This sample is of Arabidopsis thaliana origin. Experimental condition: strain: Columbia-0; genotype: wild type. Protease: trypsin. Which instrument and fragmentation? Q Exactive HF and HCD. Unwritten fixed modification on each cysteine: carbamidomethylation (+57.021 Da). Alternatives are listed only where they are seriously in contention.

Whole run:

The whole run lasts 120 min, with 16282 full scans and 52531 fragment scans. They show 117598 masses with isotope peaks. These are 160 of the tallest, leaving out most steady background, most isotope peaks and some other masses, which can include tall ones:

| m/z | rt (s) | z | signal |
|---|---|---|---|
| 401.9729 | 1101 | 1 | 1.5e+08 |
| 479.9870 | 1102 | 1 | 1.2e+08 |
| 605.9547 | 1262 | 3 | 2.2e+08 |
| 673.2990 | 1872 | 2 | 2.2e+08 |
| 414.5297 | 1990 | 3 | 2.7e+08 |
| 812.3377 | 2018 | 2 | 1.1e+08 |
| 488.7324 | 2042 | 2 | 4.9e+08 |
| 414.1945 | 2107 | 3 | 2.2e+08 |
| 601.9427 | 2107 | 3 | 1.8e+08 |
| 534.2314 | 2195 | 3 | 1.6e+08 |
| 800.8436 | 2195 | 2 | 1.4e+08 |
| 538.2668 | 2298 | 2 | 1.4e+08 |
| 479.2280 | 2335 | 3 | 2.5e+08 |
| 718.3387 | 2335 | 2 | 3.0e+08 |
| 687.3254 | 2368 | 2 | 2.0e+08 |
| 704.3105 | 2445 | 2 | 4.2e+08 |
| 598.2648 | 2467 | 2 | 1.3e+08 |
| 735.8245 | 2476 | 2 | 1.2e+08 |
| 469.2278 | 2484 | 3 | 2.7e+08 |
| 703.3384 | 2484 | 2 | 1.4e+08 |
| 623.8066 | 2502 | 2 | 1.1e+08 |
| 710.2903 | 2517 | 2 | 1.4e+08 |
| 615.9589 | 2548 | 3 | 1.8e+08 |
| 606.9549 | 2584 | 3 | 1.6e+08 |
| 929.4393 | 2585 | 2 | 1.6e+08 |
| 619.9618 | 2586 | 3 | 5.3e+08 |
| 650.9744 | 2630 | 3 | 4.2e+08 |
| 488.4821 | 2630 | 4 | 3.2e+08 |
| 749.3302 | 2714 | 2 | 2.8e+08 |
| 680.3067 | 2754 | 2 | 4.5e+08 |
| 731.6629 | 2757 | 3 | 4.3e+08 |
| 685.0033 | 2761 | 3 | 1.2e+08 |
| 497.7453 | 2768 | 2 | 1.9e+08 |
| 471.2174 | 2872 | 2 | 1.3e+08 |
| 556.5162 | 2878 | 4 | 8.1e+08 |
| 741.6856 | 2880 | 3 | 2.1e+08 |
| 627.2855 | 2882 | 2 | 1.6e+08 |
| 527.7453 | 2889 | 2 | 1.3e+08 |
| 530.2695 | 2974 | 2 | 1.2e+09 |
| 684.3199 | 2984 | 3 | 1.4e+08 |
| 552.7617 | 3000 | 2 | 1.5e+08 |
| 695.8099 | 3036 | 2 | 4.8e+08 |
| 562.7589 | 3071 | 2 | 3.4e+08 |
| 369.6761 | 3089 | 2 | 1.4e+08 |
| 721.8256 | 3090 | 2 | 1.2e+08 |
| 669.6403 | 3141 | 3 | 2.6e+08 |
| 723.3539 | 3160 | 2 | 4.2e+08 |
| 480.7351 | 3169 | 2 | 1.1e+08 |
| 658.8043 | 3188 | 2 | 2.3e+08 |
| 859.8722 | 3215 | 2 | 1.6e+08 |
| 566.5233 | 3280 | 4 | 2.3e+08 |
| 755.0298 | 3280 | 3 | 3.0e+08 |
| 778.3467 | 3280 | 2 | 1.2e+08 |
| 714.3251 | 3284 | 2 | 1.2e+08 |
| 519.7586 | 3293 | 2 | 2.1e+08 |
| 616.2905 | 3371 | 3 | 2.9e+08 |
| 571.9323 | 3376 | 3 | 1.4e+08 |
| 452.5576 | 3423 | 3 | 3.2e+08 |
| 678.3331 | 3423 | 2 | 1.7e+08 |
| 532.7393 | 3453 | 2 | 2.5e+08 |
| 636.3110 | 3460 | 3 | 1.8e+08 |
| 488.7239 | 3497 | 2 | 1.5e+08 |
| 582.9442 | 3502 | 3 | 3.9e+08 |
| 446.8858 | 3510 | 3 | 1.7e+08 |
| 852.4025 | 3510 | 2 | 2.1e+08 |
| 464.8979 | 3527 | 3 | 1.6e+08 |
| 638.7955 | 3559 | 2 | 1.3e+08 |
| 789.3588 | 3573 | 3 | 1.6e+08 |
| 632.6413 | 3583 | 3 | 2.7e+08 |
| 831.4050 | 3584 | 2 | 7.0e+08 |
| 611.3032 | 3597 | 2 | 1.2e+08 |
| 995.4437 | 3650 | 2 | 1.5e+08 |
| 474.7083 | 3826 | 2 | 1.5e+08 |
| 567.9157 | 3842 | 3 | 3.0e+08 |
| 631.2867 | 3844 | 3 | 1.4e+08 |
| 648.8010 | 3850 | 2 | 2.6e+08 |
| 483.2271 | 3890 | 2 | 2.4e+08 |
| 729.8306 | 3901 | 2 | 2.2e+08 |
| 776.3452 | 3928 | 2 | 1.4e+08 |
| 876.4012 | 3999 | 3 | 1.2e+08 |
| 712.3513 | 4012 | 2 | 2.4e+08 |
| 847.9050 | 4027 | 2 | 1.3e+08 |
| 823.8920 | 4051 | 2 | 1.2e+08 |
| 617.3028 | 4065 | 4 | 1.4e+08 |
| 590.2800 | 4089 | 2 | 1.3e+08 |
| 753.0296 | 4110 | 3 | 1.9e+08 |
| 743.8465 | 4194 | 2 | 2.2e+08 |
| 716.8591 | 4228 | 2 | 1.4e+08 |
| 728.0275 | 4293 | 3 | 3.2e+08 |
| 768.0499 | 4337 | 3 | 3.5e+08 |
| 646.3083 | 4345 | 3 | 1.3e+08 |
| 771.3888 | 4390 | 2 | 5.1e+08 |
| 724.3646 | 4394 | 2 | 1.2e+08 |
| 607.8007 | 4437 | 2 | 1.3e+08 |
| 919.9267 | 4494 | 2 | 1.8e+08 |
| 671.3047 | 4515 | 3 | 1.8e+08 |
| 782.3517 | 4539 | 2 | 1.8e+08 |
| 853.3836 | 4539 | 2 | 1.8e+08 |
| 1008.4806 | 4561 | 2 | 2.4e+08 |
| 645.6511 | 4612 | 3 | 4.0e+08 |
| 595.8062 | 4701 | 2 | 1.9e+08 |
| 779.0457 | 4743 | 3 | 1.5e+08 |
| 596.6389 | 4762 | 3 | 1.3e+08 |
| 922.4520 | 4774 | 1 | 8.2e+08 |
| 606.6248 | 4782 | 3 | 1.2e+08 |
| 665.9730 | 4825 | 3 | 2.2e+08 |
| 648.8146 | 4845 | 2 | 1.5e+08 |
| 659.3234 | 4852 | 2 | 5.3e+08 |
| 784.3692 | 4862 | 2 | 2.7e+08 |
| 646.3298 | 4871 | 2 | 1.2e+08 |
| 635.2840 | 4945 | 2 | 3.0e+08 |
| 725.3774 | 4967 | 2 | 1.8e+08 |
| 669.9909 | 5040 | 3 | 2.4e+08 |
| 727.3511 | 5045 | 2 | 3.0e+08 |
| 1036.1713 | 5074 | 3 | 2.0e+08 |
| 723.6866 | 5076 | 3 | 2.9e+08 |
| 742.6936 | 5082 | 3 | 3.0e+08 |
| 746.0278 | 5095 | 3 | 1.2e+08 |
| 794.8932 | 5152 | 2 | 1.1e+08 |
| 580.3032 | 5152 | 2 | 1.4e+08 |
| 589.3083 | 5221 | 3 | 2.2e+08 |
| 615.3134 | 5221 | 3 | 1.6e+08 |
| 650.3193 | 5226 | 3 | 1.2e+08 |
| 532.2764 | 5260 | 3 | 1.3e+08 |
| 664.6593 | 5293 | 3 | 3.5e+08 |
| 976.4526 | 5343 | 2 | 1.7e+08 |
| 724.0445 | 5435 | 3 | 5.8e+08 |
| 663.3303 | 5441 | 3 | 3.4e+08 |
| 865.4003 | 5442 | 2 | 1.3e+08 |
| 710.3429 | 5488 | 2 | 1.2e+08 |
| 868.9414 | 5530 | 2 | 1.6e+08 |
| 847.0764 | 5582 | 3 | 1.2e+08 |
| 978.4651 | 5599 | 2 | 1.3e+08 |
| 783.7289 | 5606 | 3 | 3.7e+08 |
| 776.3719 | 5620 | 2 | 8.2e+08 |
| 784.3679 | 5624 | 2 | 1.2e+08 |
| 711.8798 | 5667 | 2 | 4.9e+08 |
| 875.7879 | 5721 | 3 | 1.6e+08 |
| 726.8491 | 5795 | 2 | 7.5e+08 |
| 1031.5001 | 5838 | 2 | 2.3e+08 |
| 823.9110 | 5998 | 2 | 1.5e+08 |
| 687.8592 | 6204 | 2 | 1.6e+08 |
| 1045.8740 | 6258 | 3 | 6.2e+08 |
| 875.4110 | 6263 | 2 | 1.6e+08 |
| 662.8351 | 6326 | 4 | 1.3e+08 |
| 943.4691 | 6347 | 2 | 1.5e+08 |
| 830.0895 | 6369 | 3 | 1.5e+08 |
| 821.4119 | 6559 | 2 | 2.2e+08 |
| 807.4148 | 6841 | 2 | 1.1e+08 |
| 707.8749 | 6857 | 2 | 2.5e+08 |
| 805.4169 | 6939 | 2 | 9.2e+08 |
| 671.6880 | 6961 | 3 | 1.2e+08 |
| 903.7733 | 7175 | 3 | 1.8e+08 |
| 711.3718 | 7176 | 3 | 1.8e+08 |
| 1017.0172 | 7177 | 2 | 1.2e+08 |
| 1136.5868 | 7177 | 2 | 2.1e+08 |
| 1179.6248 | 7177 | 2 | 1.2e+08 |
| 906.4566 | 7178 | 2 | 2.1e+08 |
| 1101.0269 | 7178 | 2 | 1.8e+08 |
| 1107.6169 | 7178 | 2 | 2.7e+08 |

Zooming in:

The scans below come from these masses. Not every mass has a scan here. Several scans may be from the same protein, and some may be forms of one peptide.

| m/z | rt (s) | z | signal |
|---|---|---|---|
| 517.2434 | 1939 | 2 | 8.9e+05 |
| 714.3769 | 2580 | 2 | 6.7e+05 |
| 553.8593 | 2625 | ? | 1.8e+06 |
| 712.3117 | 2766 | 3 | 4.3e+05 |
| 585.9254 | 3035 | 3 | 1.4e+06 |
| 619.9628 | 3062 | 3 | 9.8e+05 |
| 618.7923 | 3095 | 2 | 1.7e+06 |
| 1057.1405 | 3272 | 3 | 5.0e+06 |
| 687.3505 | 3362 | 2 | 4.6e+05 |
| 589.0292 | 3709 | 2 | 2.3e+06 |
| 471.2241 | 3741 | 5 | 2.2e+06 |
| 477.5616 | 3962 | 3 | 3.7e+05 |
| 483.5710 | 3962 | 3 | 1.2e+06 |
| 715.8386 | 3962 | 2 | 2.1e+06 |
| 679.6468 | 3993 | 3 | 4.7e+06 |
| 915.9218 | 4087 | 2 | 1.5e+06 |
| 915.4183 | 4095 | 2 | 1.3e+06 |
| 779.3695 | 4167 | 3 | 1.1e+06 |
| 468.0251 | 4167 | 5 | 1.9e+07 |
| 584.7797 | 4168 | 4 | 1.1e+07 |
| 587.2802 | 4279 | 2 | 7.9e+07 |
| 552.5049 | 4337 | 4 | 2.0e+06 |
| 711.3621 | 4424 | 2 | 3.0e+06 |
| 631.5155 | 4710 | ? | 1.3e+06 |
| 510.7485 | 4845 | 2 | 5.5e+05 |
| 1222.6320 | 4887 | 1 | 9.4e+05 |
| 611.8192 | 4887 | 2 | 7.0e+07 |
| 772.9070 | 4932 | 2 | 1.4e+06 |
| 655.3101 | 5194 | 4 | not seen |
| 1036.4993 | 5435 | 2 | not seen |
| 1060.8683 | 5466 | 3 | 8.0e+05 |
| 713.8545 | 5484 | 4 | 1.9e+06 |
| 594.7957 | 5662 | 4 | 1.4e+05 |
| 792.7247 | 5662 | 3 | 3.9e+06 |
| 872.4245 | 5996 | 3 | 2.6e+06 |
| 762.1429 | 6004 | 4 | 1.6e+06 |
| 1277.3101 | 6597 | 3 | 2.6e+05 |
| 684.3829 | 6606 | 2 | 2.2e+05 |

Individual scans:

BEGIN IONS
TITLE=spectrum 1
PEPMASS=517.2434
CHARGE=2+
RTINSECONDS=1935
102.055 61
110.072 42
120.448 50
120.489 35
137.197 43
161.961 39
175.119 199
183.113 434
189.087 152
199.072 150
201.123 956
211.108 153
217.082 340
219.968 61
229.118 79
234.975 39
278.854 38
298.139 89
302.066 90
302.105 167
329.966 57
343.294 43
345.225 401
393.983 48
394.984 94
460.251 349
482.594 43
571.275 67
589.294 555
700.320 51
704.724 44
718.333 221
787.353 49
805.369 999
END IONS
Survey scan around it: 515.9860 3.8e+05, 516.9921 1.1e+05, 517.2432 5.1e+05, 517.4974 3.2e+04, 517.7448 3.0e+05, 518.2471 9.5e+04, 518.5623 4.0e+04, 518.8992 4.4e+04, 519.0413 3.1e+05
Proposed peptides:
1) EVSEEDGLR - secure, 99%
Source protein: Myosin-binding protein 3 (MYOB3, Q0WNW4)
Assignments: 102.06 (a1), 175.12 (y1), 189.09 (internal SE-CO), 199.07 (internal SE-H2O), 201.12 (a2), 211.11 (b2-H2O), 217.08 (internal SE), 229.12 (b2), 298.14 (b3-H2O), 345.23 (y3), 460.25 (y4), 589.29 (y5), 700.32 (y6-H2O), 718.33 (y6), 787.35 (y7-H2O), 805.37 (y7)

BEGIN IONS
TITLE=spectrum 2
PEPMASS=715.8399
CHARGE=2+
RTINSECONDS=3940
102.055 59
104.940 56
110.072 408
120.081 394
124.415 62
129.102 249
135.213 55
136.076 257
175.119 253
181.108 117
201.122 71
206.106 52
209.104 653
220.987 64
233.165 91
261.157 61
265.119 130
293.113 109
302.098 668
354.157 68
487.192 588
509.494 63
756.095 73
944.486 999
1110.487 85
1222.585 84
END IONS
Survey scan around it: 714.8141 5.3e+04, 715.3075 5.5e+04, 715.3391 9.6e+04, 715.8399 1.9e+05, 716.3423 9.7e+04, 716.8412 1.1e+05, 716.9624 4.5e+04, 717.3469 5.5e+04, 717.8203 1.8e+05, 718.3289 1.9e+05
Proposed peptides:
1) HAYDPPEEIFGR - probable, 90%
Source protein: Protein THYLAKOID ASSEMBLY 8-like, chloroplastic (THA8L, Q9STF9)
Assignments: 102.06 (imm E), 110.07 (imm H), 120.08 (imm F), 136.08 (imm Y), 175.12 (y1), 181.11 (a2), 209.10 (b2), 354.16 (b3-H2O), 487.19 (b4), 944.49 (y8), 1222.59 (y10)

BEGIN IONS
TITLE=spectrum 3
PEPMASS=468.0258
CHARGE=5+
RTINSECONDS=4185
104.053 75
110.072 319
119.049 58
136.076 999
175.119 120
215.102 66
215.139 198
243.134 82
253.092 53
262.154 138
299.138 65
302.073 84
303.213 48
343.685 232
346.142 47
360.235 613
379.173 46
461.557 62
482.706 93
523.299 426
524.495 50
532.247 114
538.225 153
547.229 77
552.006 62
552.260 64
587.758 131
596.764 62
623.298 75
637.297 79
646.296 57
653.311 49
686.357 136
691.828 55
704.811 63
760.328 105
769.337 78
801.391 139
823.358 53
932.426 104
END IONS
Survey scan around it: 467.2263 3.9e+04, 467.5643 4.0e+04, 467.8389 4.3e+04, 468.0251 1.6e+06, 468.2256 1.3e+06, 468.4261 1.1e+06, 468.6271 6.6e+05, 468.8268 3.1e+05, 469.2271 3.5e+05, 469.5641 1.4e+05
Proposed peptides:
1) IETGHSDTIHDVVMDYYGKR - secure, 99%
Source protein: Protein transport protein SEC13 homolog A (SEC13A, Q9SRI1)
Assignments: 104.05 (imm M), 110.07 (imm H), 136.08 (imm Y), 175.12 (y1), 215.10 (internal DV), 215.14 (a2), 243.13 (b2), 253.09 (internal HD), 262.15 (y4^2), 303.21 (y2), 343.69 (y5^2), 346.14 (internal VMD), 360.24 (y3), 461.56 (y11^3), 523.30 (y4), 623.30 (y10^2), 653.31 (b12^2), 686.36 (y5), 691.83 (y11^2), 801.39 (y6), 823.36 (b8-H2O), 932.43 (y7)

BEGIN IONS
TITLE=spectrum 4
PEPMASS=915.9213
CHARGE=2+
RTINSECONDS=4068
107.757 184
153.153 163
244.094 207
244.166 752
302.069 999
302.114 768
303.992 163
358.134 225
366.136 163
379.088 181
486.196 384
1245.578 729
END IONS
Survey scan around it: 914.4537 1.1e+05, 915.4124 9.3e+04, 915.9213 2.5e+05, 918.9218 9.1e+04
Proposed peptides:
1) NENQVGTGENEDWLPK with an M+1 precursor - probable, 90%
Source protein: UDP-glycosyltransferase 73B4 (UGT73B4, Q7Y232)
Assignments: 244.09 (b2), 244.17 (y2), 302.11 (internal DW), 358.13 (b3), 486.20 (b4), 1245.58 (y11)

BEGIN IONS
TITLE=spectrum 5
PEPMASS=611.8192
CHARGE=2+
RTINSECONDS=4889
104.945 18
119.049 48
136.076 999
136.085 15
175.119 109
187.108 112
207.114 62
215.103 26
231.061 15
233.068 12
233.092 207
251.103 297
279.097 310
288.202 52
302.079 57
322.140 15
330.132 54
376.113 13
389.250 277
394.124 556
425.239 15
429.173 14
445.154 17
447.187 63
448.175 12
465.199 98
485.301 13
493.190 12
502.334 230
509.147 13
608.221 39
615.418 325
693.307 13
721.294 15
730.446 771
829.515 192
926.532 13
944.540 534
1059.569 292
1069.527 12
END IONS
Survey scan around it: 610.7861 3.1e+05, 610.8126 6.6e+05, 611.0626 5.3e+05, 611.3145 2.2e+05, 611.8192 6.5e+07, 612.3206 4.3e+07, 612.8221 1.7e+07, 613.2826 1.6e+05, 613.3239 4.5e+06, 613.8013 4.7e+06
Proposed peptides:
1) YDDVDLITIR - secure, 99%
Source protein: adenosine kinase (AT9943_LOCUS18202, A0A7G2F5E9) (or a close relative)
Assignments: 136.08 (imm Y), 175.12 (y1), 187.11 (internal DV-CO), 215.10 (internal DV), 231.06 (internal DD), 251.10 (a2), 279.10 (b2), 288.20 (y2), 330.13 (internal DDV), 376.11 (b3-H2O), 389.25 (y3), 394.12 (b3), 445.15 (internal DDVD), 465.20 (a4), 493.19 (b4), 502.33 (y4), 608.22 (b5), 615.42 (y5), 730.45 (y6), 829.52 (y7), 926.53 (y8-H2O), 944.54 (y8), 1059.57 (y9)

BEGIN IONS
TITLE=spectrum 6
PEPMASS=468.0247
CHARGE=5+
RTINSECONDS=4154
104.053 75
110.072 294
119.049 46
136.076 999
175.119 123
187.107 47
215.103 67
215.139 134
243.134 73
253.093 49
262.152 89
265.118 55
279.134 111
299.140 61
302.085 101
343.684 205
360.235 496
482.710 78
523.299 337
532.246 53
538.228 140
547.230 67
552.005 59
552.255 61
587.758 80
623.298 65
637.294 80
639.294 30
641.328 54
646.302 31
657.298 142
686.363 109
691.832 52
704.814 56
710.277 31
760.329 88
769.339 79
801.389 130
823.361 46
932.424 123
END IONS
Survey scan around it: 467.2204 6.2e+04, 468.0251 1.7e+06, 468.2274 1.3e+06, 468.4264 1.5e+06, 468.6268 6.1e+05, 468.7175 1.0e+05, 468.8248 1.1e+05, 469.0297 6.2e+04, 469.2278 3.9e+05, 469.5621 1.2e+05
The same precursor as scan 3. Recurring here: scan 3's y4, y4^2, y5, y5^2, y6, y7, y10^2 and y11^2.
Proposed peptides:
1) IETGHSDTIHDVVMDYYGKR - probable, 90%
Source protein: Protein transport protein SEC13 homolog A (SEC13A, Q9SRI1)
Assignments: 104.05 (imm M), 110.07 (imm H), 136.08 (imm Y), 175.12 (y1), 187.11 (internal DV-CO), 215.10 (internal DV), 215.14 (a2), 243.13 (b2), 253.09 (internal HD), 262.15 (y4^2), 343.68 (y5^2), 360.24 (y3), 523.30 (y4), 623.30 (y10^2), 686.36 (y5), 691.83 (y11^2), 801.39 (y6), 823.36 (b8-H2O), 932.42 (y7)

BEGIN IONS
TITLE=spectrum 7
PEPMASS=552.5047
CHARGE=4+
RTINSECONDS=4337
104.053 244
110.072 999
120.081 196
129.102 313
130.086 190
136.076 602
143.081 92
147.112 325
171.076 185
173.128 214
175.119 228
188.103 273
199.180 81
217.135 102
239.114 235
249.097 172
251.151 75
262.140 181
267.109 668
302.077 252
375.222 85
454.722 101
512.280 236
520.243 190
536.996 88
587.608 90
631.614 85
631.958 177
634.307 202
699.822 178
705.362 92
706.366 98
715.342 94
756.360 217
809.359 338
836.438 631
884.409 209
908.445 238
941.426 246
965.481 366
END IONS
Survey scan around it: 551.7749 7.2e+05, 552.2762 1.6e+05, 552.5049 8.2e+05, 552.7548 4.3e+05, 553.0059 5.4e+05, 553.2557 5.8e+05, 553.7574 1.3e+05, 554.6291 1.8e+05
Proposed peptides:
1) NTVDEHLDMLMVCHHLDK - secure, 99%
Source protein: Urease (URE, Q9SR52)
Assignments: 104.05 (imm M), 110.07 (imm H), 129.10 (y1-H2O), 130.09 (y1-NH3), 147.11 (y1), 188.10 (a2), 239.11 (internal EH-CO), 249.10 (internal EH-H2O), 251.15 (internal HL), 262.14 (y2), 267.11 (internal EH), 375.22 (y3), 454.72 (y7^2), 512.28 (y4), 520.24 (y8^2), 631.61 (y15^3), 699.82 (b12^2), 756.36 (y12^2), 908.45 (y7)

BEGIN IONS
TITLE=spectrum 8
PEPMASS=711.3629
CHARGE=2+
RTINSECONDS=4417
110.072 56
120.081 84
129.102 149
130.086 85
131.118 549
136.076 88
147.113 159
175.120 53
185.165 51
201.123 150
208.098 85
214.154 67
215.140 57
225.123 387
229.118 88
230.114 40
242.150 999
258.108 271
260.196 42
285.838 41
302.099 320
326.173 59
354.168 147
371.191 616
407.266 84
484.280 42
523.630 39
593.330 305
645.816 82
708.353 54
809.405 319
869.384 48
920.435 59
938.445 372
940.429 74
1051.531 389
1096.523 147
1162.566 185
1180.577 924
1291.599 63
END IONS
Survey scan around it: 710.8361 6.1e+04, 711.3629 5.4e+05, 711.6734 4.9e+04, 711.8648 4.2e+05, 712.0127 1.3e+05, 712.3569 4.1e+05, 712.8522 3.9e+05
Proposed peptides:
1) LQELETDGEFLK - secure, 99%
Source protein: Myosin-binding protein 3 (MYOB3, Q0WNW4)
Assignments: 120.08 (imm F), 129.10 (y1-H2O), 130.09 (y1-NH3), 147.11 (y1), 214.15 (a2), 225.12 (b2-NH3), 230.11 (internal QE-CO), 242.15 (b2), 258.11 (internal QE), 260.20 (y2), 302.10 (internal DGE), 354.17 (b3-NH3), 371.19 (b3), 407.27 (y3), 484.28 (b4), 593.33 (y5), 645.82 (y11-H2O^2), 708.35 (y6), 809.41 (y7), 869.38 (b8-NH3), 920.44 (y8-H2O), 938.45 (y8), 1051.53 (y9), 1162.57 (y10-H2O), 1180.58 (y10), 1291.60 (y11-NH3)

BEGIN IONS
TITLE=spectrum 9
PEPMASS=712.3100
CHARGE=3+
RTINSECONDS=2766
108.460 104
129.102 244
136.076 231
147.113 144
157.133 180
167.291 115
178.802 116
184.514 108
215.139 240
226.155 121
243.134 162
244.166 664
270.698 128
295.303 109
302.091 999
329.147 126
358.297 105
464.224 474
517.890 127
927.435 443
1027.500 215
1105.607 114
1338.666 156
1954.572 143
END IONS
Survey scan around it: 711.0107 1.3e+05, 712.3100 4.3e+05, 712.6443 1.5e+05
Proposed peptides: not identified

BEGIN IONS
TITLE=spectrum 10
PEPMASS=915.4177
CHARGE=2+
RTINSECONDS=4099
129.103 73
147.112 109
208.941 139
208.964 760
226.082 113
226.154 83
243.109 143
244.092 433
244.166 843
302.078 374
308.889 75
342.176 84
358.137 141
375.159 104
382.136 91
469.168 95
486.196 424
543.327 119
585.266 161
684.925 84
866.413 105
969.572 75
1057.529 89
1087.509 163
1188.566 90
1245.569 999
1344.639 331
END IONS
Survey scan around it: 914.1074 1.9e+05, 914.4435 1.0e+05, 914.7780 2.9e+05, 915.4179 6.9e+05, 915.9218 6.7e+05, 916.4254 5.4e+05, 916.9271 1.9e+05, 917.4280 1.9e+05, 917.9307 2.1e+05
Proposed peptides:
1) NENQVGTGENEDWLPK - secure, 99%
Source protein: UDP-glycosyltransferase 73B4 (UGT73B4, Q7Y232)
Assignments: 129.10 (y1-H2O), 147.11 (y1), 226.08 (b2-H2O), 226.15 (y2-H2O), 243.11 (internal NQ), 244.09 (b2), 244.17 (y2), 342.18 (internal NQV), 358.14 (b3), 469.17 (b4-NH3), 486.20 (b4), 543.33 (y4), 585.27 (b5), 1087.51 (y9), 1188.57 (y10), 1245.57 (y11), 1344.64 (y12)

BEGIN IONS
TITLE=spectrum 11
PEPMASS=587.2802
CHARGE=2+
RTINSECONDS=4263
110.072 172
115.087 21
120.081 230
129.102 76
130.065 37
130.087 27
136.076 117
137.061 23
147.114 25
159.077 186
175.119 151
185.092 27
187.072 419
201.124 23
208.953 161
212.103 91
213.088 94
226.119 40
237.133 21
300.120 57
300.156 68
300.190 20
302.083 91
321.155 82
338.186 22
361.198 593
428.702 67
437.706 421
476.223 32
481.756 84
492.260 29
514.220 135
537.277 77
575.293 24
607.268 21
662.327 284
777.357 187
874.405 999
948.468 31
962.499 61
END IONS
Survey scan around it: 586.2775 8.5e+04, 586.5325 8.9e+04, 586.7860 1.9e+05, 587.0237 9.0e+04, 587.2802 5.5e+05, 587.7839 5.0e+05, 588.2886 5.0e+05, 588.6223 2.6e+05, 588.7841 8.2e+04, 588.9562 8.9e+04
Proposed peptides: no confident match

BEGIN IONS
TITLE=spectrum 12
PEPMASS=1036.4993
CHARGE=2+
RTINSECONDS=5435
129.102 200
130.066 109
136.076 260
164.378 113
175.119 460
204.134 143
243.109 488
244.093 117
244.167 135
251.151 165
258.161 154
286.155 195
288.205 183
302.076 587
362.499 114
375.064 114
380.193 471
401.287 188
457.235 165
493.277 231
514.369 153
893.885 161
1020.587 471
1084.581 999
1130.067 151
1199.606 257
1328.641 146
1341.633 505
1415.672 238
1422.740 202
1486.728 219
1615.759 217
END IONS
Proposed peptides:
1) LTNQEASEDPM[Oxidation]YYLLLR - secure, 99%
Source protein: T22J18.8 protein (T22J18.8, O80547)
Assignments: 136.08 (imm Y), 175.12 (y1), 243.11 (internal NQ), 288.21 (y2), 401.29 (y3), 457.24 (b4), 514.37 (y4), 1020.59 (y8-CH4SO), 1084.58 (y8), 1199.61 (y9), 1328.64 (y10), 1415.67 (y11), 1486.73 (y12), 1615.76 (y13)

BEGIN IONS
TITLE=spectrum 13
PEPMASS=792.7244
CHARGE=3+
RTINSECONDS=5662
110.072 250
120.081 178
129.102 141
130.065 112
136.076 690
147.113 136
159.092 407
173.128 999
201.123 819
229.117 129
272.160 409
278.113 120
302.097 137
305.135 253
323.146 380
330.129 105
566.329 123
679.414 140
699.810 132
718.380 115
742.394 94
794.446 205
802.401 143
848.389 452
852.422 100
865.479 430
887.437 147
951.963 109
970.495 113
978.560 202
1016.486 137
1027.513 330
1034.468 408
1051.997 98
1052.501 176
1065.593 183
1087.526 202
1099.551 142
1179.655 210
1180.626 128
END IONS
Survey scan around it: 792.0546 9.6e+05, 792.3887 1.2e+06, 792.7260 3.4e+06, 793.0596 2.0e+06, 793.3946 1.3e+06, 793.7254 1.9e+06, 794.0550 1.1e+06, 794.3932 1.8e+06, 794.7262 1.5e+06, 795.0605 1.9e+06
Proposed peptides:
1) NAHPELGEWYNSLADLYQKK - secure, 99%
Source protein: 26S proteasome non-ATPase regulatory subunit 13 homolog B (RPN9B, Q8GYA6)
Assignments: 110.07 (imm H), 129.10 (y1-H2O), 136.08 (imm Y), 147.11 (y1), 159.09 (imm W), 173.13 (internal SL-CO), 201.12 (internal SL), 229.12 (internal DL), 272.16 (internal SLA), 278.11 (internal YN), 305.14 (b3-H2O), 323.15 (b3), 566.33 (y4), 679.41 (y5), 699.81 (b12^2), 794.45 (y6), 848.39 (b8), 865.48 (y7), 978.56 (y8), 1027.51 (y17^2), 1034.47 (b9), 1065.59 (y9), 1087.53 (y18-NH3^2)

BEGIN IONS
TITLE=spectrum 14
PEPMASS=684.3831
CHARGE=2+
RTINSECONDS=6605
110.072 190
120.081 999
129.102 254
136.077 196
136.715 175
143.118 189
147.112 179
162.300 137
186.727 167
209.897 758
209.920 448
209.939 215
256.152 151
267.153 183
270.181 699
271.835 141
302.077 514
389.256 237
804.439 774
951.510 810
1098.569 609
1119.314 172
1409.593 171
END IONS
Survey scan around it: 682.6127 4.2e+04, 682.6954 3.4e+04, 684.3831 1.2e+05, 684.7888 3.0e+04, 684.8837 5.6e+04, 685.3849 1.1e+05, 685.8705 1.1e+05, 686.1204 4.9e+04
Proposed peptides:
1) LGVFFSTVADALK - probable, 90%
Source protein: Calcium-binding EF hand family protein (At5g28830, F4KA19)
Assignments: 120.08 (imm F), 129.10 (y1-H2O), 143.12 (a2), 147.11 (y1), 270.18 (b3), 804.44 (y8), 951.51 (y9), 1098.57 (y10)

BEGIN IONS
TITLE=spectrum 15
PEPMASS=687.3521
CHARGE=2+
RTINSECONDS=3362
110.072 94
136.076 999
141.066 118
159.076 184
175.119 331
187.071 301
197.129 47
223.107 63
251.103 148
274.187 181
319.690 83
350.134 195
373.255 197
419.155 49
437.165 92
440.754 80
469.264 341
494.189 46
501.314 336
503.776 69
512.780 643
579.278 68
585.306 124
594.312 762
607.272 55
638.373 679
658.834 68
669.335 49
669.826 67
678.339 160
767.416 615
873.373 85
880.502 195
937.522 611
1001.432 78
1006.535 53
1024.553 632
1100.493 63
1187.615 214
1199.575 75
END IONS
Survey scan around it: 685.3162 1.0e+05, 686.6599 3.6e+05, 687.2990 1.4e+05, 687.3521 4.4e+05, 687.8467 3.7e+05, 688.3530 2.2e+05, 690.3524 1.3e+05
Proposed peptides:
1) GEYSGLEHQVVR - probable, 90%
Source protein: adenosine kinase (AT9943_LOCUS18202, A0A7G2F5E9)
Assignments: 110.07 (imm H), 136.08 (imm Y), 159.08 (a2), 175.12 (y1), 187.07 (b2), 223.11 (internal YS-CO), 251.10 (internal YS), 274.19 (y2), 350.13 (b3), 373.26 (y3), 419.16 (b4-H2O), 437.17 (b4), 440.75 (y7^2), 469.26 (y8^2), 494.19 (b5), 501.31 (y4), 503.78 (y9-H2O^2), 512.78 (y9^2), 579.28 (a6), 585.31 (y10-H2O^2), 594.31 (y10^2), 607.27 (b6), 638.37 (y5), 658.83 (y11^2), 678.34 (p-H2O^2), 767.42 (y6), 873.37 (b8), 880.50 (y7), 937.52 (y8), 1001.43 (b9), 1006.54 (y9-H2O), 1024.55 (y9), 1100.49 (b10), 1187.62 (y10), 1199.58 (b11)

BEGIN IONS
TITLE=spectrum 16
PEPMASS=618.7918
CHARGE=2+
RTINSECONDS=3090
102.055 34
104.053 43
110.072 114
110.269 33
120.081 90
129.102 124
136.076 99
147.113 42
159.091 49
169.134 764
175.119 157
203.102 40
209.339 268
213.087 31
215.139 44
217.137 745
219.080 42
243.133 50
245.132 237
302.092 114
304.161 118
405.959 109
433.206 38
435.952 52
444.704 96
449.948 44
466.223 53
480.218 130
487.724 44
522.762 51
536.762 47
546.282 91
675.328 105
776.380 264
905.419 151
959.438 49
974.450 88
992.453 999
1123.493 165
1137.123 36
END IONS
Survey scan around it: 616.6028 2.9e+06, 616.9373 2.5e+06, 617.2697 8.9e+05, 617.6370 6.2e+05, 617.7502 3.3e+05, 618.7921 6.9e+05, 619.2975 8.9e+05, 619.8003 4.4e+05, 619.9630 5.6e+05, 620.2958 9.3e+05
Proposed peptides:
1) LMSETELEER - secure, 99%
Source protein: ARM repeat N-terminal plant domain-containing protein (C24_LOCUS15240, A0A5S9XJK2)
Assignments: 102.06 (imm E), 104.05 (imm M), 175.12 (y1), 215.14 (internal EL-CO), 217.14 (a2), 219.08 (internal MS), 243.13 (internal EL), 245.13 (b2), 304.16 (y2), 433.21 (y3), 444.70 (y7-NH3^2), 487.72 (y8-H2O^2), 546.28 (y4), 675.33 (y5), 776.38 (y6), 905.42 (y7), 974.45 (y8-H2O), 992.45 (y8), 1123.49 (y9)

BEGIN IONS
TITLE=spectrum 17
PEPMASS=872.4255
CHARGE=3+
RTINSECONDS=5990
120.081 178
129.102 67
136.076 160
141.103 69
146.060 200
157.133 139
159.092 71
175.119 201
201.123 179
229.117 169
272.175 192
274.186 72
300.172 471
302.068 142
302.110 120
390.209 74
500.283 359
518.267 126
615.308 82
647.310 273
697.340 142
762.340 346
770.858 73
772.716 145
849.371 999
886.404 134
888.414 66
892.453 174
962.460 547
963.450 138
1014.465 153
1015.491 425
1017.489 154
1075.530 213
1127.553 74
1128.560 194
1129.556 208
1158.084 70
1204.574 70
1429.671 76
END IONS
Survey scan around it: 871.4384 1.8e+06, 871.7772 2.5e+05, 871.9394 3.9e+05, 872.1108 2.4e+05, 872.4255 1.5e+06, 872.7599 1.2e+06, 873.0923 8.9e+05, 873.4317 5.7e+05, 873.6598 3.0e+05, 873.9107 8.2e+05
Proposed peptides:
1) LWVDKYSPSSFTELLSDEQTNR - secure, 99%
Source protein: Chromosome transmission fidelity protein 18 homolog (CTF18, F4I5S3)
Assignments: 120.08 (imm F), 136.08 (imm Y), 159.09 (imm W), 175.12 (y1), 201.12 (internal LS), 272.18 (a2), 300.17 (b2), 390.21 (y3), 518.27 (y4), 647.31 (y5), 697.34 (b12-H2O^2), 762.34 (y6), 770.86 (b13^2), 849.37 (y7), 892.45 (b7), 962.46 (y8), 1075.53 (y9), 1204.57 (y10)

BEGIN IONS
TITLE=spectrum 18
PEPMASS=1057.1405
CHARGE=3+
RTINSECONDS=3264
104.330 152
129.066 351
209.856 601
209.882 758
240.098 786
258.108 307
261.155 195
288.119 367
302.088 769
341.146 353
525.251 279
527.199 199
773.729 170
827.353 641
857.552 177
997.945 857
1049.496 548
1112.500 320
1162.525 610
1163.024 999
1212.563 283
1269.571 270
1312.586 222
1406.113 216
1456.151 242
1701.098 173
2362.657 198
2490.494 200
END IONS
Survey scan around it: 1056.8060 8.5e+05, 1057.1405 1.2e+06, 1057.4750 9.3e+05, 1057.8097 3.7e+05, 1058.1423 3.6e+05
Proposed peptides:
1) EQTGESNVTEVGEADNTCVVPDREQYNK with an M+1 precursor - uncertain, 60%
Source protein: YTH domain-containing protein ECT2 (ECT2, Q9LJE5), if the peptide is right
Assignments: 240.10 (b2-H2O), 258.11 (b2), 261.16 (y2), 288.12 (internal TGE), 341.15 (b3-H2O), 525.25 (y8^2), 827.35 (b8-H2O), 997.95 (y17^2), 1049.50 (y8), 1162.53 (y20^2), 1163.02 (y20^2+i), 1312.59 (y23^2), 1456.15 (y26^2)

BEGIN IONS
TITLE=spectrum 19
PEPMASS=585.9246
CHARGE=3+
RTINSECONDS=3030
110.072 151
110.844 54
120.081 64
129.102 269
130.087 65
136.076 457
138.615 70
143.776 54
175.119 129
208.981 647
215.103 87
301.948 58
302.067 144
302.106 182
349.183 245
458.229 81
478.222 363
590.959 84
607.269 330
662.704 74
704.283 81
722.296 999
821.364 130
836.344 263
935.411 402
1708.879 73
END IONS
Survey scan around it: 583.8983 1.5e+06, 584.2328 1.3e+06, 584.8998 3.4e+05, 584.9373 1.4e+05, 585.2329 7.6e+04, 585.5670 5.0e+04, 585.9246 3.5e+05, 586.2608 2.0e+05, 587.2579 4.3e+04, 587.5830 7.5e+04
Proposed peptides:
1) GGDTFKDDVVDEESSR - probable, 90%
Source protein: P-loop containing nucleoside triphosphate hydrolases superfamily protein (At4g13030, A0A1P8B4T0)
Assignments: 120.08 (imm F), 175.12 (y1), 215.10 (internal DV), 349.18 (y3), 478.22 (y4), 607.27 (y5), 704.28 (b7-NH3), 722.30 (y6), 821.36 (y7), 836.34 (b8), 935.41 (b9)

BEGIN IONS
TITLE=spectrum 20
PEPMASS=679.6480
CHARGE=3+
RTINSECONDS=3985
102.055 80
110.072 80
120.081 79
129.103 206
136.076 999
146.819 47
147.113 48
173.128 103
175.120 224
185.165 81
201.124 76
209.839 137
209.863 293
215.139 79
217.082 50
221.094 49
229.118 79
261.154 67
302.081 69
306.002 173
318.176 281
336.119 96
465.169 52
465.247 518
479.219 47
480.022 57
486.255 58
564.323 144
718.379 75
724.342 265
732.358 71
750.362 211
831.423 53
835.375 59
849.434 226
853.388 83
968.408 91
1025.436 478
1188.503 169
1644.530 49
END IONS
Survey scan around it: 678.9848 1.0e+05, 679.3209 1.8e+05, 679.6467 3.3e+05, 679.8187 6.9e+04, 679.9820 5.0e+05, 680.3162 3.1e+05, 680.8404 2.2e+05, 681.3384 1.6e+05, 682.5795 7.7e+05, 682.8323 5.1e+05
Proposed peptides:
1) IEKDYTVYGDECVFGGGK - secure, 99%
Source protein: Urease (URE, Q9SR52)
Assignments: 102.06 (imm E), 120.08 (imm F), 129.10 (y1-H2O), 136.08 (imm Y), 147.11 (y1), 173.13 (internal TV-CO), 201.12 (internal TV), 215.14 (a2), 221.09 (internal YG), 261.15 (y3), 318.18 (y4), 336.12 (internal YGD), 465.25 (y5), 486.26 (b4), 564.32 (y6), 724.34 (y7), 732.36 (b6-H2O), 750.36 (b6), 831.42 (b7-H2O), 835.38 (y8-H2O), 849.43 (b7), 853.39 (y8), 968.41 (y9), 1025.44 (y10), 1188.50 (y11)

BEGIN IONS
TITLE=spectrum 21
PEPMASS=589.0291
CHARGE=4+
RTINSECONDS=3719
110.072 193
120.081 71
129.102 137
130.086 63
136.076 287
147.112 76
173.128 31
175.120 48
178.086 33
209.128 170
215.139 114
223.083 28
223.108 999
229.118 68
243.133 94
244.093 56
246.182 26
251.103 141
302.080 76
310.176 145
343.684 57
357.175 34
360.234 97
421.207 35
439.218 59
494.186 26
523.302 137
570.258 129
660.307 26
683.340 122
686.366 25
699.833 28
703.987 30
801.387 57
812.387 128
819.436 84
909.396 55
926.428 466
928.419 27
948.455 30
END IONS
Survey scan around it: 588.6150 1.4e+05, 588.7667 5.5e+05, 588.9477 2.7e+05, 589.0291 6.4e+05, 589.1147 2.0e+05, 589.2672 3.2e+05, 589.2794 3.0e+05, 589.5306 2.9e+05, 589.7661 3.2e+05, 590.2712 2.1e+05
Proposed peptides:
1) IETGHSDTIHDVVM[Oxidation]DYYGKR with an M+1 precursor - probable, 90%
Source protein: Protein transport protein SEC13 homolog A (SEC13A, Q9SRI1)
Assignments: 110.07 (imm H), 136.08 (imm Y), 175.12 (y1), 215.14 (a2), 243.13 (b2), 343.68 (y5^2), 360.23 (y3), 421.21 (y10^3), 523.30 (y4), 686.37 (y5), 699.83 (y11^2), 703.99 (y18^3), 801.39 (y6)

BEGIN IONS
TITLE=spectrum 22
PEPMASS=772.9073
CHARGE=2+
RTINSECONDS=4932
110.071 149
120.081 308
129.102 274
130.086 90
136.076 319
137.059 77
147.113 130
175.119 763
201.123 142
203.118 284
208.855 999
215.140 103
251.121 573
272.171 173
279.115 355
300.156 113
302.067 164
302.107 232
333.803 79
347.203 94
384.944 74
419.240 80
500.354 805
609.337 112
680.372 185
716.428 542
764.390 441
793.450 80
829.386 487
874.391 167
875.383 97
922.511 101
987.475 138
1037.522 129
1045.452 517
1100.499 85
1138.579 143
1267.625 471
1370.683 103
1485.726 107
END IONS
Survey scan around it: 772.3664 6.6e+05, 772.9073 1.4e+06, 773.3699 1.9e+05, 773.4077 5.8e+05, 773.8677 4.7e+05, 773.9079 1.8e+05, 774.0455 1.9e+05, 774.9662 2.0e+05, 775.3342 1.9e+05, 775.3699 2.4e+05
Proposed peptides:
1) RWEELDTDILVR - uncertain, 45%
Source protein: F-box/LRR-repeat protein At3g48880 (At3g48880, Q9M2Z5), if the peptide is right
Assignments: 175.12 (y1), 500.35 (y4), 716.43 (y6), 764.39 (p-NH3^2), 829.39 (b6), 1045.45 (b8), 1370.68 (b11)
Looks chimeric with: FMETDELAYVATR, charge 2, m/z 773.37; its peaks: 279.12 (b2), 347.20 (y3), 609.34 (y5), 680.37 (y6), 793.45 (y7), 1037.52 (y9)

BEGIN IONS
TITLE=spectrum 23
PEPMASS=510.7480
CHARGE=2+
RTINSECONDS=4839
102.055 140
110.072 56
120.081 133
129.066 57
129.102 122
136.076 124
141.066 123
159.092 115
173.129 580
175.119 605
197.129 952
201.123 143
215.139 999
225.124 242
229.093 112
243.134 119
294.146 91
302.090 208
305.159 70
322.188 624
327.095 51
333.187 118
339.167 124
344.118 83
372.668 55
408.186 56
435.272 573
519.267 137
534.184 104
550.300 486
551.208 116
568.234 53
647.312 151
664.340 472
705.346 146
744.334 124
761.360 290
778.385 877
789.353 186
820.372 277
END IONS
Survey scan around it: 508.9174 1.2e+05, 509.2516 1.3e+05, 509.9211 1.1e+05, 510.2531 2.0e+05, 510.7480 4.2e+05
Proposed peptides:
1) SLDWWGTR - secure, 99%
Source protein: Oligopeptide transporter 4 (OPT4, Q9FME8)
Assignments: 159.09 (imm W), 173.13 (a2), 175.12 (y1), 201.12 (b2), 333.19 (y3), 519.27 (y4), 705.35 (y5), 820.37 (y6)

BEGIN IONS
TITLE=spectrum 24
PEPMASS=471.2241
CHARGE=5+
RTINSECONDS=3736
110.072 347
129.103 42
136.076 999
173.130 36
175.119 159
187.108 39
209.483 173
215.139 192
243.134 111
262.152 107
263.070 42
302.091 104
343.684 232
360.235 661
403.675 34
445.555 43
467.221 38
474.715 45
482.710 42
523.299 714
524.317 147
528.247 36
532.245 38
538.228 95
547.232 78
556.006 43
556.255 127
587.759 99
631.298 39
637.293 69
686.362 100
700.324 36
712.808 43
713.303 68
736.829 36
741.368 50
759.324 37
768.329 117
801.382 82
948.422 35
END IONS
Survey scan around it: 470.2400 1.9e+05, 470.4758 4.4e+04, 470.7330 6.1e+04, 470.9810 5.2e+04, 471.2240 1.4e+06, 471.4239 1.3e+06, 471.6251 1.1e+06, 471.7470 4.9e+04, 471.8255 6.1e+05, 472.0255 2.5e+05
Against scan 3, the neutral mass is about 15.99 Da heavier. Shared peaks include that scan's b2, y1, y3, y4, y4^2, y5, y5^2 and y6. Shifted by that mass, divided by the ion's charge: that scan's y7 to 948.42, y10^2 to 631.30.
Proposed peptides:
1) IETGHSDTIHDVVM[Oxidation]DYYGKR - probable, 90%
Source protein: Protein transport protein SEC13 homolog A (SEC13A, Q9SRI1)
Assignments: 110.07 (imm H), 136.08 (imm Y), 175.12 (y1), 215.14 (a2), 243.13 (b2), 262.15 (y4^2), 263.07 (internal M[Oxidation]D), 343.68 (y5^2), 360.24 (y3), 474.72 (y7^2), 523.30 (y4), 556.26 (b15^3), 631.30 (y10^2), 686.36 (y5), 801.38 (y6), 948.42 (y7)

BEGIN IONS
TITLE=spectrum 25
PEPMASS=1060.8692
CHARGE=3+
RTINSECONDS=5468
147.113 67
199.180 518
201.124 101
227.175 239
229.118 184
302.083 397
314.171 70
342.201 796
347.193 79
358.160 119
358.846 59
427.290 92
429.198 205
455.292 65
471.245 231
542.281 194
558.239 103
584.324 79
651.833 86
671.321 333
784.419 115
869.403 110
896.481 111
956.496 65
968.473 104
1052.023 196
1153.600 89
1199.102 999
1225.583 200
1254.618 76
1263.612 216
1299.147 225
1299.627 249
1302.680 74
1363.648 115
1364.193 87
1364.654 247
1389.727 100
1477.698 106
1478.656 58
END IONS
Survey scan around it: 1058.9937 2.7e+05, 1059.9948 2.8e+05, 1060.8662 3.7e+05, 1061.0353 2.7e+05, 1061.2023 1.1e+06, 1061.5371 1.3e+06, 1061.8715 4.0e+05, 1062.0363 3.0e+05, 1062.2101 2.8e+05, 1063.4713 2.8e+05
Proposed peptides:
1) LIDLEAEPCEVRPAVGEPAFNQVEAVAEK - probable, 90%
Source protein: non-specific serine/threonine protein kinase (PPK2, Q9FK52)
Assignments: 147.11 (y1), 199.18 (a2), 201.12 (internal ID-CO), 227.18 (b2), 229.12 (internal ID), 314.17 (internal LEA), 342.20 (b3), 347.19 (y3), 358.16 (internal DLE), 427.29 (a4), 429.20 (internal DLEA), 455.29 (b4), 471.25 (internal IDLE), 584.32 (b5), 651.83 (y12^2), 784.42 (b7), 956.50 (y18^2), 1199.10 (y22^2), 1254.62 (y23-H2O^2), 1263.61 (y23^2), 1299.15 (y24^2), 1302.68 (y12), 1363.65 (y25^2), 1477.70 (y27^2)

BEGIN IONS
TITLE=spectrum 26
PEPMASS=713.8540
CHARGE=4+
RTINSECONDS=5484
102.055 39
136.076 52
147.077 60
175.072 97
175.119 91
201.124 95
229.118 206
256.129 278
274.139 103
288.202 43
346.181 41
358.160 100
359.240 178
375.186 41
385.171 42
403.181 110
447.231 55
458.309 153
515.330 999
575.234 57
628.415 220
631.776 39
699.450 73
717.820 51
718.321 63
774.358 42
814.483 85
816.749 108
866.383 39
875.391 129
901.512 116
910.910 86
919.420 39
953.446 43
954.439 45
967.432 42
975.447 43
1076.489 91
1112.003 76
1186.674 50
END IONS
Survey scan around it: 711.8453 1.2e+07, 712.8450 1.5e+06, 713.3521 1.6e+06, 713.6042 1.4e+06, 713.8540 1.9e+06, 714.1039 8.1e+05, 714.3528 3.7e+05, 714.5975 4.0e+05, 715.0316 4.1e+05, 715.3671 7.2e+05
Proposed peptides:
1) SSVEPM[Oxidation]GEESDHIHITALSDALGVAIR with an M+2 precursor - probable, 95%
Source protein: OVARIAN TUMOR DOMAIN-containing deubiquitinating enzyme 1 (OTU1, Q8LG98)
Assignments: 102.06 (imm E), 147.08 (a2), 175.07 (b2), 175.12 (y1), 201.12 (internal LS), 229.12 (internal VE), 256.13 (b3-H2O), 274.14 (b3), 288.20 (y2), 359.24 (y3), 375.19 (a4), 385.17 (b4-H2O), 403.18 (b4), 458.31 (y4), 515.33 (y5), 628.42 (y6), 699.45 (y7), 814.48 (y8), 816.75 (y23^3), 901.51 (y9), 975.45 (b18^2), 1076.49 (b20^2), 1112.00 (b21^2), 1186.67 (y12)

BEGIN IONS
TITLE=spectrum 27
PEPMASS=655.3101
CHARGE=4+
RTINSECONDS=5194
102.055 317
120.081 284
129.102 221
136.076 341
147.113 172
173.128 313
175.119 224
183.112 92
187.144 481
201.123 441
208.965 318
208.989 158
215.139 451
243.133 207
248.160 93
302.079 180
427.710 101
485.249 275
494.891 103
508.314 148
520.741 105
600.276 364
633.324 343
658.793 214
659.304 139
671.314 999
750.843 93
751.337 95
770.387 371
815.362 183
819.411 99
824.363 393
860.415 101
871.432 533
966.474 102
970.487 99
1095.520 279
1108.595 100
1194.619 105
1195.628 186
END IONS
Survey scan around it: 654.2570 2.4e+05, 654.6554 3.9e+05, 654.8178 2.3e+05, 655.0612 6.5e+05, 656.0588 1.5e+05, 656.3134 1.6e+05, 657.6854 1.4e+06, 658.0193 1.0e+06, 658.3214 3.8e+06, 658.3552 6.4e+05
Proposed peptides:
1) KRNPNEN[Deamidated]GEFETTEVTVADYFR with an M+1 precursor - favoured, 65%
2) KRNPN[Deamidated]ENGEFETTEVTVADYFR with an M+1 precursor - outside chance, 10%
3) KRN[Deamidated]PNENGEFETTEVTVADYFR with an M+1 precursor - outside chance, 10%
Source protein: Protein argonaute 4 (AGO4, Q9ZVD5)
Assignments under the best match: 102.06 (imm E), 120.08 (imm F), 136.08 (imm Y), 173.13 (internal VT-CO), 175.12 (y1), 183.11 (internal VT-H2O), 201.12 (internal VT), 243.13 (y3^2), 427.71 (b7^2), 485.25 (y3), 520.74 (b9^2), 600.28 (y4), 658.79 (b11^2), 671.31 (y5), 750.84 (b13-H2O^2), 751.34 (b13-NH3^2), 770.39 (y6), 815.36 (b14-H2O^2), 824.36 (b14^2), 871.43 (y7), 970.49 (y8)

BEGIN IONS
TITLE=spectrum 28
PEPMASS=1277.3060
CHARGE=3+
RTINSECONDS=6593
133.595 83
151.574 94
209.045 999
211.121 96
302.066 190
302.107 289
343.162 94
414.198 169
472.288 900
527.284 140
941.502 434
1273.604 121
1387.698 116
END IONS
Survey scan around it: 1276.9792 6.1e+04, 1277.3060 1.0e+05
Proposed peptides:
1) LNDALPEITVDPETYVVTAN[Deamidated]GEVLTCAPADSVPLSR with an M+2 precursor - uncertain, 45%
2) LNDALPEITVDPETYVVTANGEVLTCAPADSVPLSR with an M+3 precursor - outside chance, 15%
Source protein: Urease (URE, Q9SR52), if the peptide is right
Assignments under the best match: 343.16 (b3), 414.20 (b4), 472.29 (y4), 527.28 (b5), 941.50 (y9), 1273.60 (y12)

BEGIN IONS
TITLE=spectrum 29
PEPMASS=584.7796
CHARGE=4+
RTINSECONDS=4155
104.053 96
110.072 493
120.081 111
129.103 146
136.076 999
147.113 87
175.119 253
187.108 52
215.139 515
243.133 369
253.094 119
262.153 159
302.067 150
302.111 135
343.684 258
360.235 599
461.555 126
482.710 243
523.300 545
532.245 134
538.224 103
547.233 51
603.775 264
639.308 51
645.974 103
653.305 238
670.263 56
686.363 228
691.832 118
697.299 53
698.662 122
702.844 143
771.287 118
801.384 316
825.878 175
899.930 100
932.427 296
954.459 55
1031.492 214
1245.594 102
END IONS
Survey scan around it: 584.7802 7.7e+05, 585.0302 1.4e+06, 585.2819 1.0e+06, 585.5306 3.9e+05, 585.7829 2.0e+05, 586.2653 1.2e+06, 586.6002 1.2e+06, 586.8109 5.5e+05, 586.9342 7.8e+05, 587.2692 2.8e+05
The same neutral mass as scan 6, in a different charge state and at about the same time. Recurring here: that scan's y3, y4, y4^2, y5, y5^2, y6, y7 and y11^2.
Proposed peptides:
1) IETGHSDTIHDVVMDYYGKR - secure, 99%
Source protein: Protein transport protein SEC13 homolog A (SEC13A, Q9SRI1)
Assignments: 104.05 (imm M), 110.07 (imm H), 136.08 (imm Y), 175.12 (y1), 215.14 (a2), 243.13 (b2), 253.09 (internal HD), 262.15 (y4^2), 343.68 (y5^2), 360.24 (y3), 461.56 (y11^3), 523.30 (y4), 603.78 (b11^2), 645.97 (y16^3), 653.31 (b12^2), 686.36 (y5), 691.83 (y11^2), 698.66 (y18^3), 702.84 (b13^2), 801.38 (y6), 825.88 (b15^2), 899.93 (y15^2), 932.43 (y7), 954.46 (b9), 1031.49 (y8), 1245.59 (y10)

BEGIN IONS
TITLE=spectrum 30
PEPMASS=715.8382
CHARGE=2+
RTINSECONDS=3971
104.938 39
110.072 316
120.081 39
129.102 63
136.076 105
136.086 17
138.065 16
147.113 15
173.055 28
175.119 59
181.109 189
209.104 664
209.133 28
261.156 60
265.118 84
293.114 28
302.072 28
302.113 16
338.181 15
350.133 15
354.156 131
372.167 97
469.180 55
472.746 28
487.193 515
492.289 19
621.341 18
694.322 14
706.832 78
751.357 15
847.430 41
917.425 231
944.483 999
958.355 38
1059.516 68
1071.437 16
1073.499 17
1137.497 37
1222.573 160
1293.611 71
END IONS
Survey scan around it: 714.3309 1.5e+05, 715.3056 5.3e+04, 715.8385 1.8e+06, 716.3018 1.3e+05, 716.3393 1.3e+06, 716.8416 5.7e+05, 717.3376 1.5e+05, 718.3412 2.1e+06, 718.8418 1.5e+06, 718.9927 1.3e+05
The same precursor as scan 2. Recurring here: that scan's b2, b4, y1, y8 and y10.
Proposed peptides:
1) HAYDPPEEIFGR - secure, 99%
Source protein: Protein THYLAKOID ASSEMBLY 8-like, chloroplastic (THA8L, Q9STF9)
Assignments: 110.07 (imm H), 120.08 (imm F), 136.08 (imm Y), 175.12 (y1), 181.11 (a2), 209.10 (b2), 350.13 (internal AYD), 354.16 (b3-H2O), 372.17 (b3), 469.18 (b4-H2O), 472.75 (y8^2), 487.19 (b4), 492.29 (y4), 621.34 (y5), 706.83 (p-H2O^2), 847.43 (y7), 944.48 (y8), 1059.52 (y9), 1222.57 (y10), 1293.61 (y11)

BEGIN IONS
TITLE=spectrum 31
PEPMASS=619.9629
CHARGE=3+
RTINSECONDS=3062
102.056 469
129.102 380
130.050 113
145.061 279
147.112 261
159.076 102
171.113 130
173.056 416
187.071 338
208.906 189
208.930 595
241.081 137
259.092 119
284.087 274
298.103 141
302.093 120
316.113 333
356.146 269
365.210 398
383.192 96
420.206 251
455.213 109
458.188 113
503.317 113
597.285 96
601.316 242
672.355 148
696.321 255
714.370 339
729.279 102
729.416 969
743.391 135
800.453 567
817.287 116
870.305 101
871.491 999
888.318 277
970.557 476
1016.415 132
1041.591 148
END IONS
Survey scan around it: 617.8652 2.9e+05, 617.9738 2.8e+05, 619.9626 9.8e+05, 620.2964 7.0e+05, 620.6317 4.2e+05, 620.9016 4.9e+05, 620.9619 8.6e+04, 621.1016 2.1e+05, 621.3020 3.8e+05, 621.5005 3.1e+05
Proposed peptides:
1) DGEEGEEAAVAAPEEVKK - secure, 99%
Source protein: Small ribosomal subunit protein eS8z (RPS8A, Q93VG5)
Assignments: 102.06 (imm E), 129.10 (y1-H2O), 145.06 (a2), 147.11 (y1), 159.08 (internal GE-CO), 171.11 (internal AV), 173.06 (b2), 187.07 (internal GE), 241.08 (internal EE-H2O), 259.09 (internal EE), 284.09 (b3-H2O), 298.10 (internal GEE-H2O), 302.09 (b3), 316.11 (internal GEE), 356.15 (internal PEE), 365.21 (y6^2), 455.21 (internal PEEV), 503.32 (y4), 714.37 (y14^2), 729.42 (y6), 800.45 (y7), 817.29 (b8), 870.31 (b9-H2O), 871.49 (y8), 888.32 (b9), 970.56 (y9), 1041.59 (y10)

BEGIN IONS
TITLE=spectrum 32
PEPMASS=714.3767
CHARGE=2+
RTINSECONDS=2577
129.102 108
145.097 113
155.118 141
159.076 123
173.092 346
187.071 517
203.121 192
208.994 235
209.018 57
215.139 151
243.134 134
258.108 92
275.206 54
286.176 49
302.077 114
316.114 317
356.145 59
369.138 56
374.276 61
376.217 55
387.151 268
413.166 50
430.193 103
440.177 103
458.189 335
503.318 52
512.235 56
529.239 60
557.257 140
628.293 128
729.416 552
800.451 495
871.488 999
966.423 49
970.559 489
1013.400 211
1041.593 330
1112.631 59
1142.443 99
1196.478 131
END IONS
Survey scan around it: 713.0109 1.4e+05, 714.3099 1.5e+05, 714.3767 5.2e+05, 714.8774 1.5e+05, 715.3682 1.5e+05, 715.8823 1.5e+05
Compared with scan 31, this peptide measures about 430.13 Da lighter. Shared peaks include scan 31's y4, y6, y7, y8, y9 and y10. Moved by the same mass: scan 31's b8 to 387.15 (b4 here), b9 to 458.19 (b5 here).
Proposed peptides:
1) GEEAAVAAPEEVKK - secure, 99%
Source protein: Small ribosomal subunit protein eS8z (RPS8A, Q93VG5)
Assignments: 129.10 (y1-H2O), 159.08 (a2), 187.07 (b2), 275.21 (y2), 316.11 (b3), 356.15 (internal PEE), 369.14 (b4-H2O), 374.28 (y3), 387.15 (b4), 430.19 (a5), 440.18 (b5-H2O), 458.19 (b5), 503.32 (y4), 557.26 (b6), 628.29 (b7), 729.42 (y6), 800.45 (y7), 871.49 (y8), 970.56 (y9), 1041.59 (y10), 1112.63 (y11)

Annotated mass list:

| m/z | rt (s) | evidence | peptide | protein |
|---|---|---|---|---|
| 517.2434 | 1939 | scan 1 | EVSEEDGLR | MYOB3 |
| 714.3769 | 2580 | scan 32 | GEEAAVAAPEEVKK | RPS8A |
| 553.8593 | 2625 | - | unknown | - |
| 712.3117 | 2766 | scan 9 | unknown | - |
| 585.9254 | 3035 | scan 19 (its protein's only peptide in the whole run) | GGDTFKDDVVDEESSR | P-loop containing nucleoside triphosphate hydrolases superfamily protein (A0A1P8B4T0) (rests on one peptide) |
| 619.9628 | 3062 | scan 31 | DGEEGEEAAVAAPEEVKK | RPS8A |
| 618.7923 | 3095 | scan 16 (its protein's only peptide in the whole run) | LMSETELEER | ARM repeat N-terminal plant domain-containing protein (A0A5S9XJK2) (rests on one peptide) |
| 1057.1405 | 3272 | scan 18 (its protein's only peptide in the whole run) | EQTGESNVTEVGEADNTCVVPDREQYNK with an M+1 precursor (uncertain) | ECT2, if the peptide is right (rests on one peptide) |
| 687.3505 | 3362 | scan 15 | GEYSGLEHQVVR | adenosine kinase (A0A7G2F5E9) |
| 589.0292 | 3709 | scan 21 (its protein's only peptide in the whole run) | IETGHSDTIHDVVM[Oxidation]DYYGKR with an M+1 precursor | SEC13A (rests on one peptide) |
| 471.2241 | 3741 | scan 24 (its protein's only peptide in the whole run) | IETGHSDTIHDVVM[Oxidation]DYYGKR | SEC13A (rests on one peptide) |
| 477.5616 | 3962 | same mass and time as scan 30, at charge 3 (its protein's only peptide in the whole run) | HAYDPPEEIFGR | THA8L (rests on one peptide) |
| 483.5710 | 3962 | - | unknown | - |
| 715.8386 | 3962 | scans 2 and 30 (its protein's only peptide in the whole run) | HAYDPPEEIFGR | THA8L (rests on one peptide) |
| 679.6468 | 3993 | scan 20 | IEKDYTVYGDECVFGGGK | URE |
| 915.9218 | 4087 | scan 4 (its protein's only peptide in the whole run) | NENQVGTGENEDWLPK with an M+1 precursor | UGT73B4 (rests on one peptide) |
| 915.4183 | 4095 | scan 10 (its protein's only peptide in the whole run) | NENQVGTGENEDWLPK | UGT73B4 (rests on one peptide) |
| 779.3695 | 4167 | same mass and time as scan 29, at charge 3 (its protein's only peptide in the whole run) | IETGHSDTIHDVVMDYYGKR | SEC13A (rests on one peptide) |
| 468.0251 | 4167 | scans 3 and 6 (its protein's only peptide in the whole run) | IETGHSDTIHDVVMDYYGKR | SEC13A (rests on one peptide) |
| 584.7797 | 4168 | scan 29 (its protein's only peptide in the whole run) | IETGHSDTIHDVVMDYYGKR | SEC13A (rests on one peptide) |
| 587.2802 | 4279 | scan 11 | unknown | - |
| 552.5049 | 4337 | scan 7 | NTVDEHLDMLMVCHHLDK | URE |
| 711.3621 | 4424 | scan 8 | LQELETDGEFLK | MYOB3 |
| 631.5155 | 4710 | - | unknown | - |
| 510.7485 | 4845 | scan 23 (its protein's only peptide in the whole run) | SLDWWGTR | OPT4 (rests on one peptide) |
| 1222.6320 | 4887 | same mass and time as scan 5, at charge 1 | YDDVDLITIR | adenosine kinase (A0A7G2F5E9) (or a close relative) |
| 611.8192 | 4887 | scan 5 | YDDVDLITIR | adenosine kinase (A0A7G2F5E9) (or a close relative) |
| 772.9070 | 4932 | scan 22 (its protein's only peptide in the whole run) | RWEELDTDILVR (only a guess) | At3g48880, if the peptide is right (rests on one peptide) |
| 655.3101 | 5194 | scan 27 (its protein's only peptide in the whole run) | KRNPNEN[Deamidated]GEFETTEVTVADYFR with an M+1 precursor (uncertain) | AGO4 (rests on one peptide) |
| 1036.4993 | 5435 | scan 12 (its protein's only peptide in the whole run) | LTNQEASEDPM[Oxidation]YYLLLR | T22J18.8 (rests on one peptide) |
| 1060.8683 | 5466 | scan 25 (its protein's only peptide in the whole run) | LIDLEAEPCEVRPAVGEPAFNQVEAVAEK | PPK2 (rests on one peptide) |
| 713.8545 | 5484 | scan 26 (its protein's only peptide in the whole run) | SSVEPM[Oxidation]GEESDHIHITALSDALGVAIR with an M+2 precursor | OTU1 (rests on one peptide) |
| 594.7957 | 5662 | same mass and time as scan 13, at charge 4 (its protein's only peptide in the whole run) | NAHPELGEWYNSLADLYQKK | RPN9B (rests on one peptide) |
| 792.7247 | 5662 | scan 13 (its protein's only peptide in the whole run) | NAHPELGEWYNSLADLYQKK | RPN9B (rests on one peptide) |
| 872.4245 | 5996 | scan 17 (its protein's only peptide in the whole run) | LWVDKYSPSSFTELLSDEQTNR | CTF18 (rests on one peptide) |
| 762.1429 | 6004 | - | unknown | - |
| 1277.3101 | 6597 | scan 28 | LNDALPEITVDPETYVVTAN[Deamidated]GEVLTCAPADSVPLSR with an M+2 precursor (only a guess) | URE, if the peptide is right |
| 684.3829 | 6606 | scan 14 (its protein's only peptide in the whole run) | LGVFFSTVADALK | Calcium-binding EF hand family protein (F4KA19) (rests on one peptide) |

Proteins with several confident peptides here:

- Scans 1 and 8: 2 peptides of Myosin-binding protein 3 (MYOB3, Q0WNW4). These scans cover residues 218-226 and 621-632 of its 675 residues.
- Scans 5 and 15: 2 peptides of adenosine kinase (AT9943_LOCUS18202, A0A7G2F5E9). These scans cover residues 149-158 and 163-174 of its 700 residues. 1 of the peptides could also come from a close relative.
- Scans 7 and 20: 2 peptides of Urease (URE, Q9SR52). These scans cover residues 300-317 and 578-595 of its 838 residues. Scan 28 may belong here too.
- Scans 31 and 32: 2 peptides of Small ribosomal subunit protein eS8z (RPS8A, Q93VG5). These scans cover residues 135-152 of its 222 residues.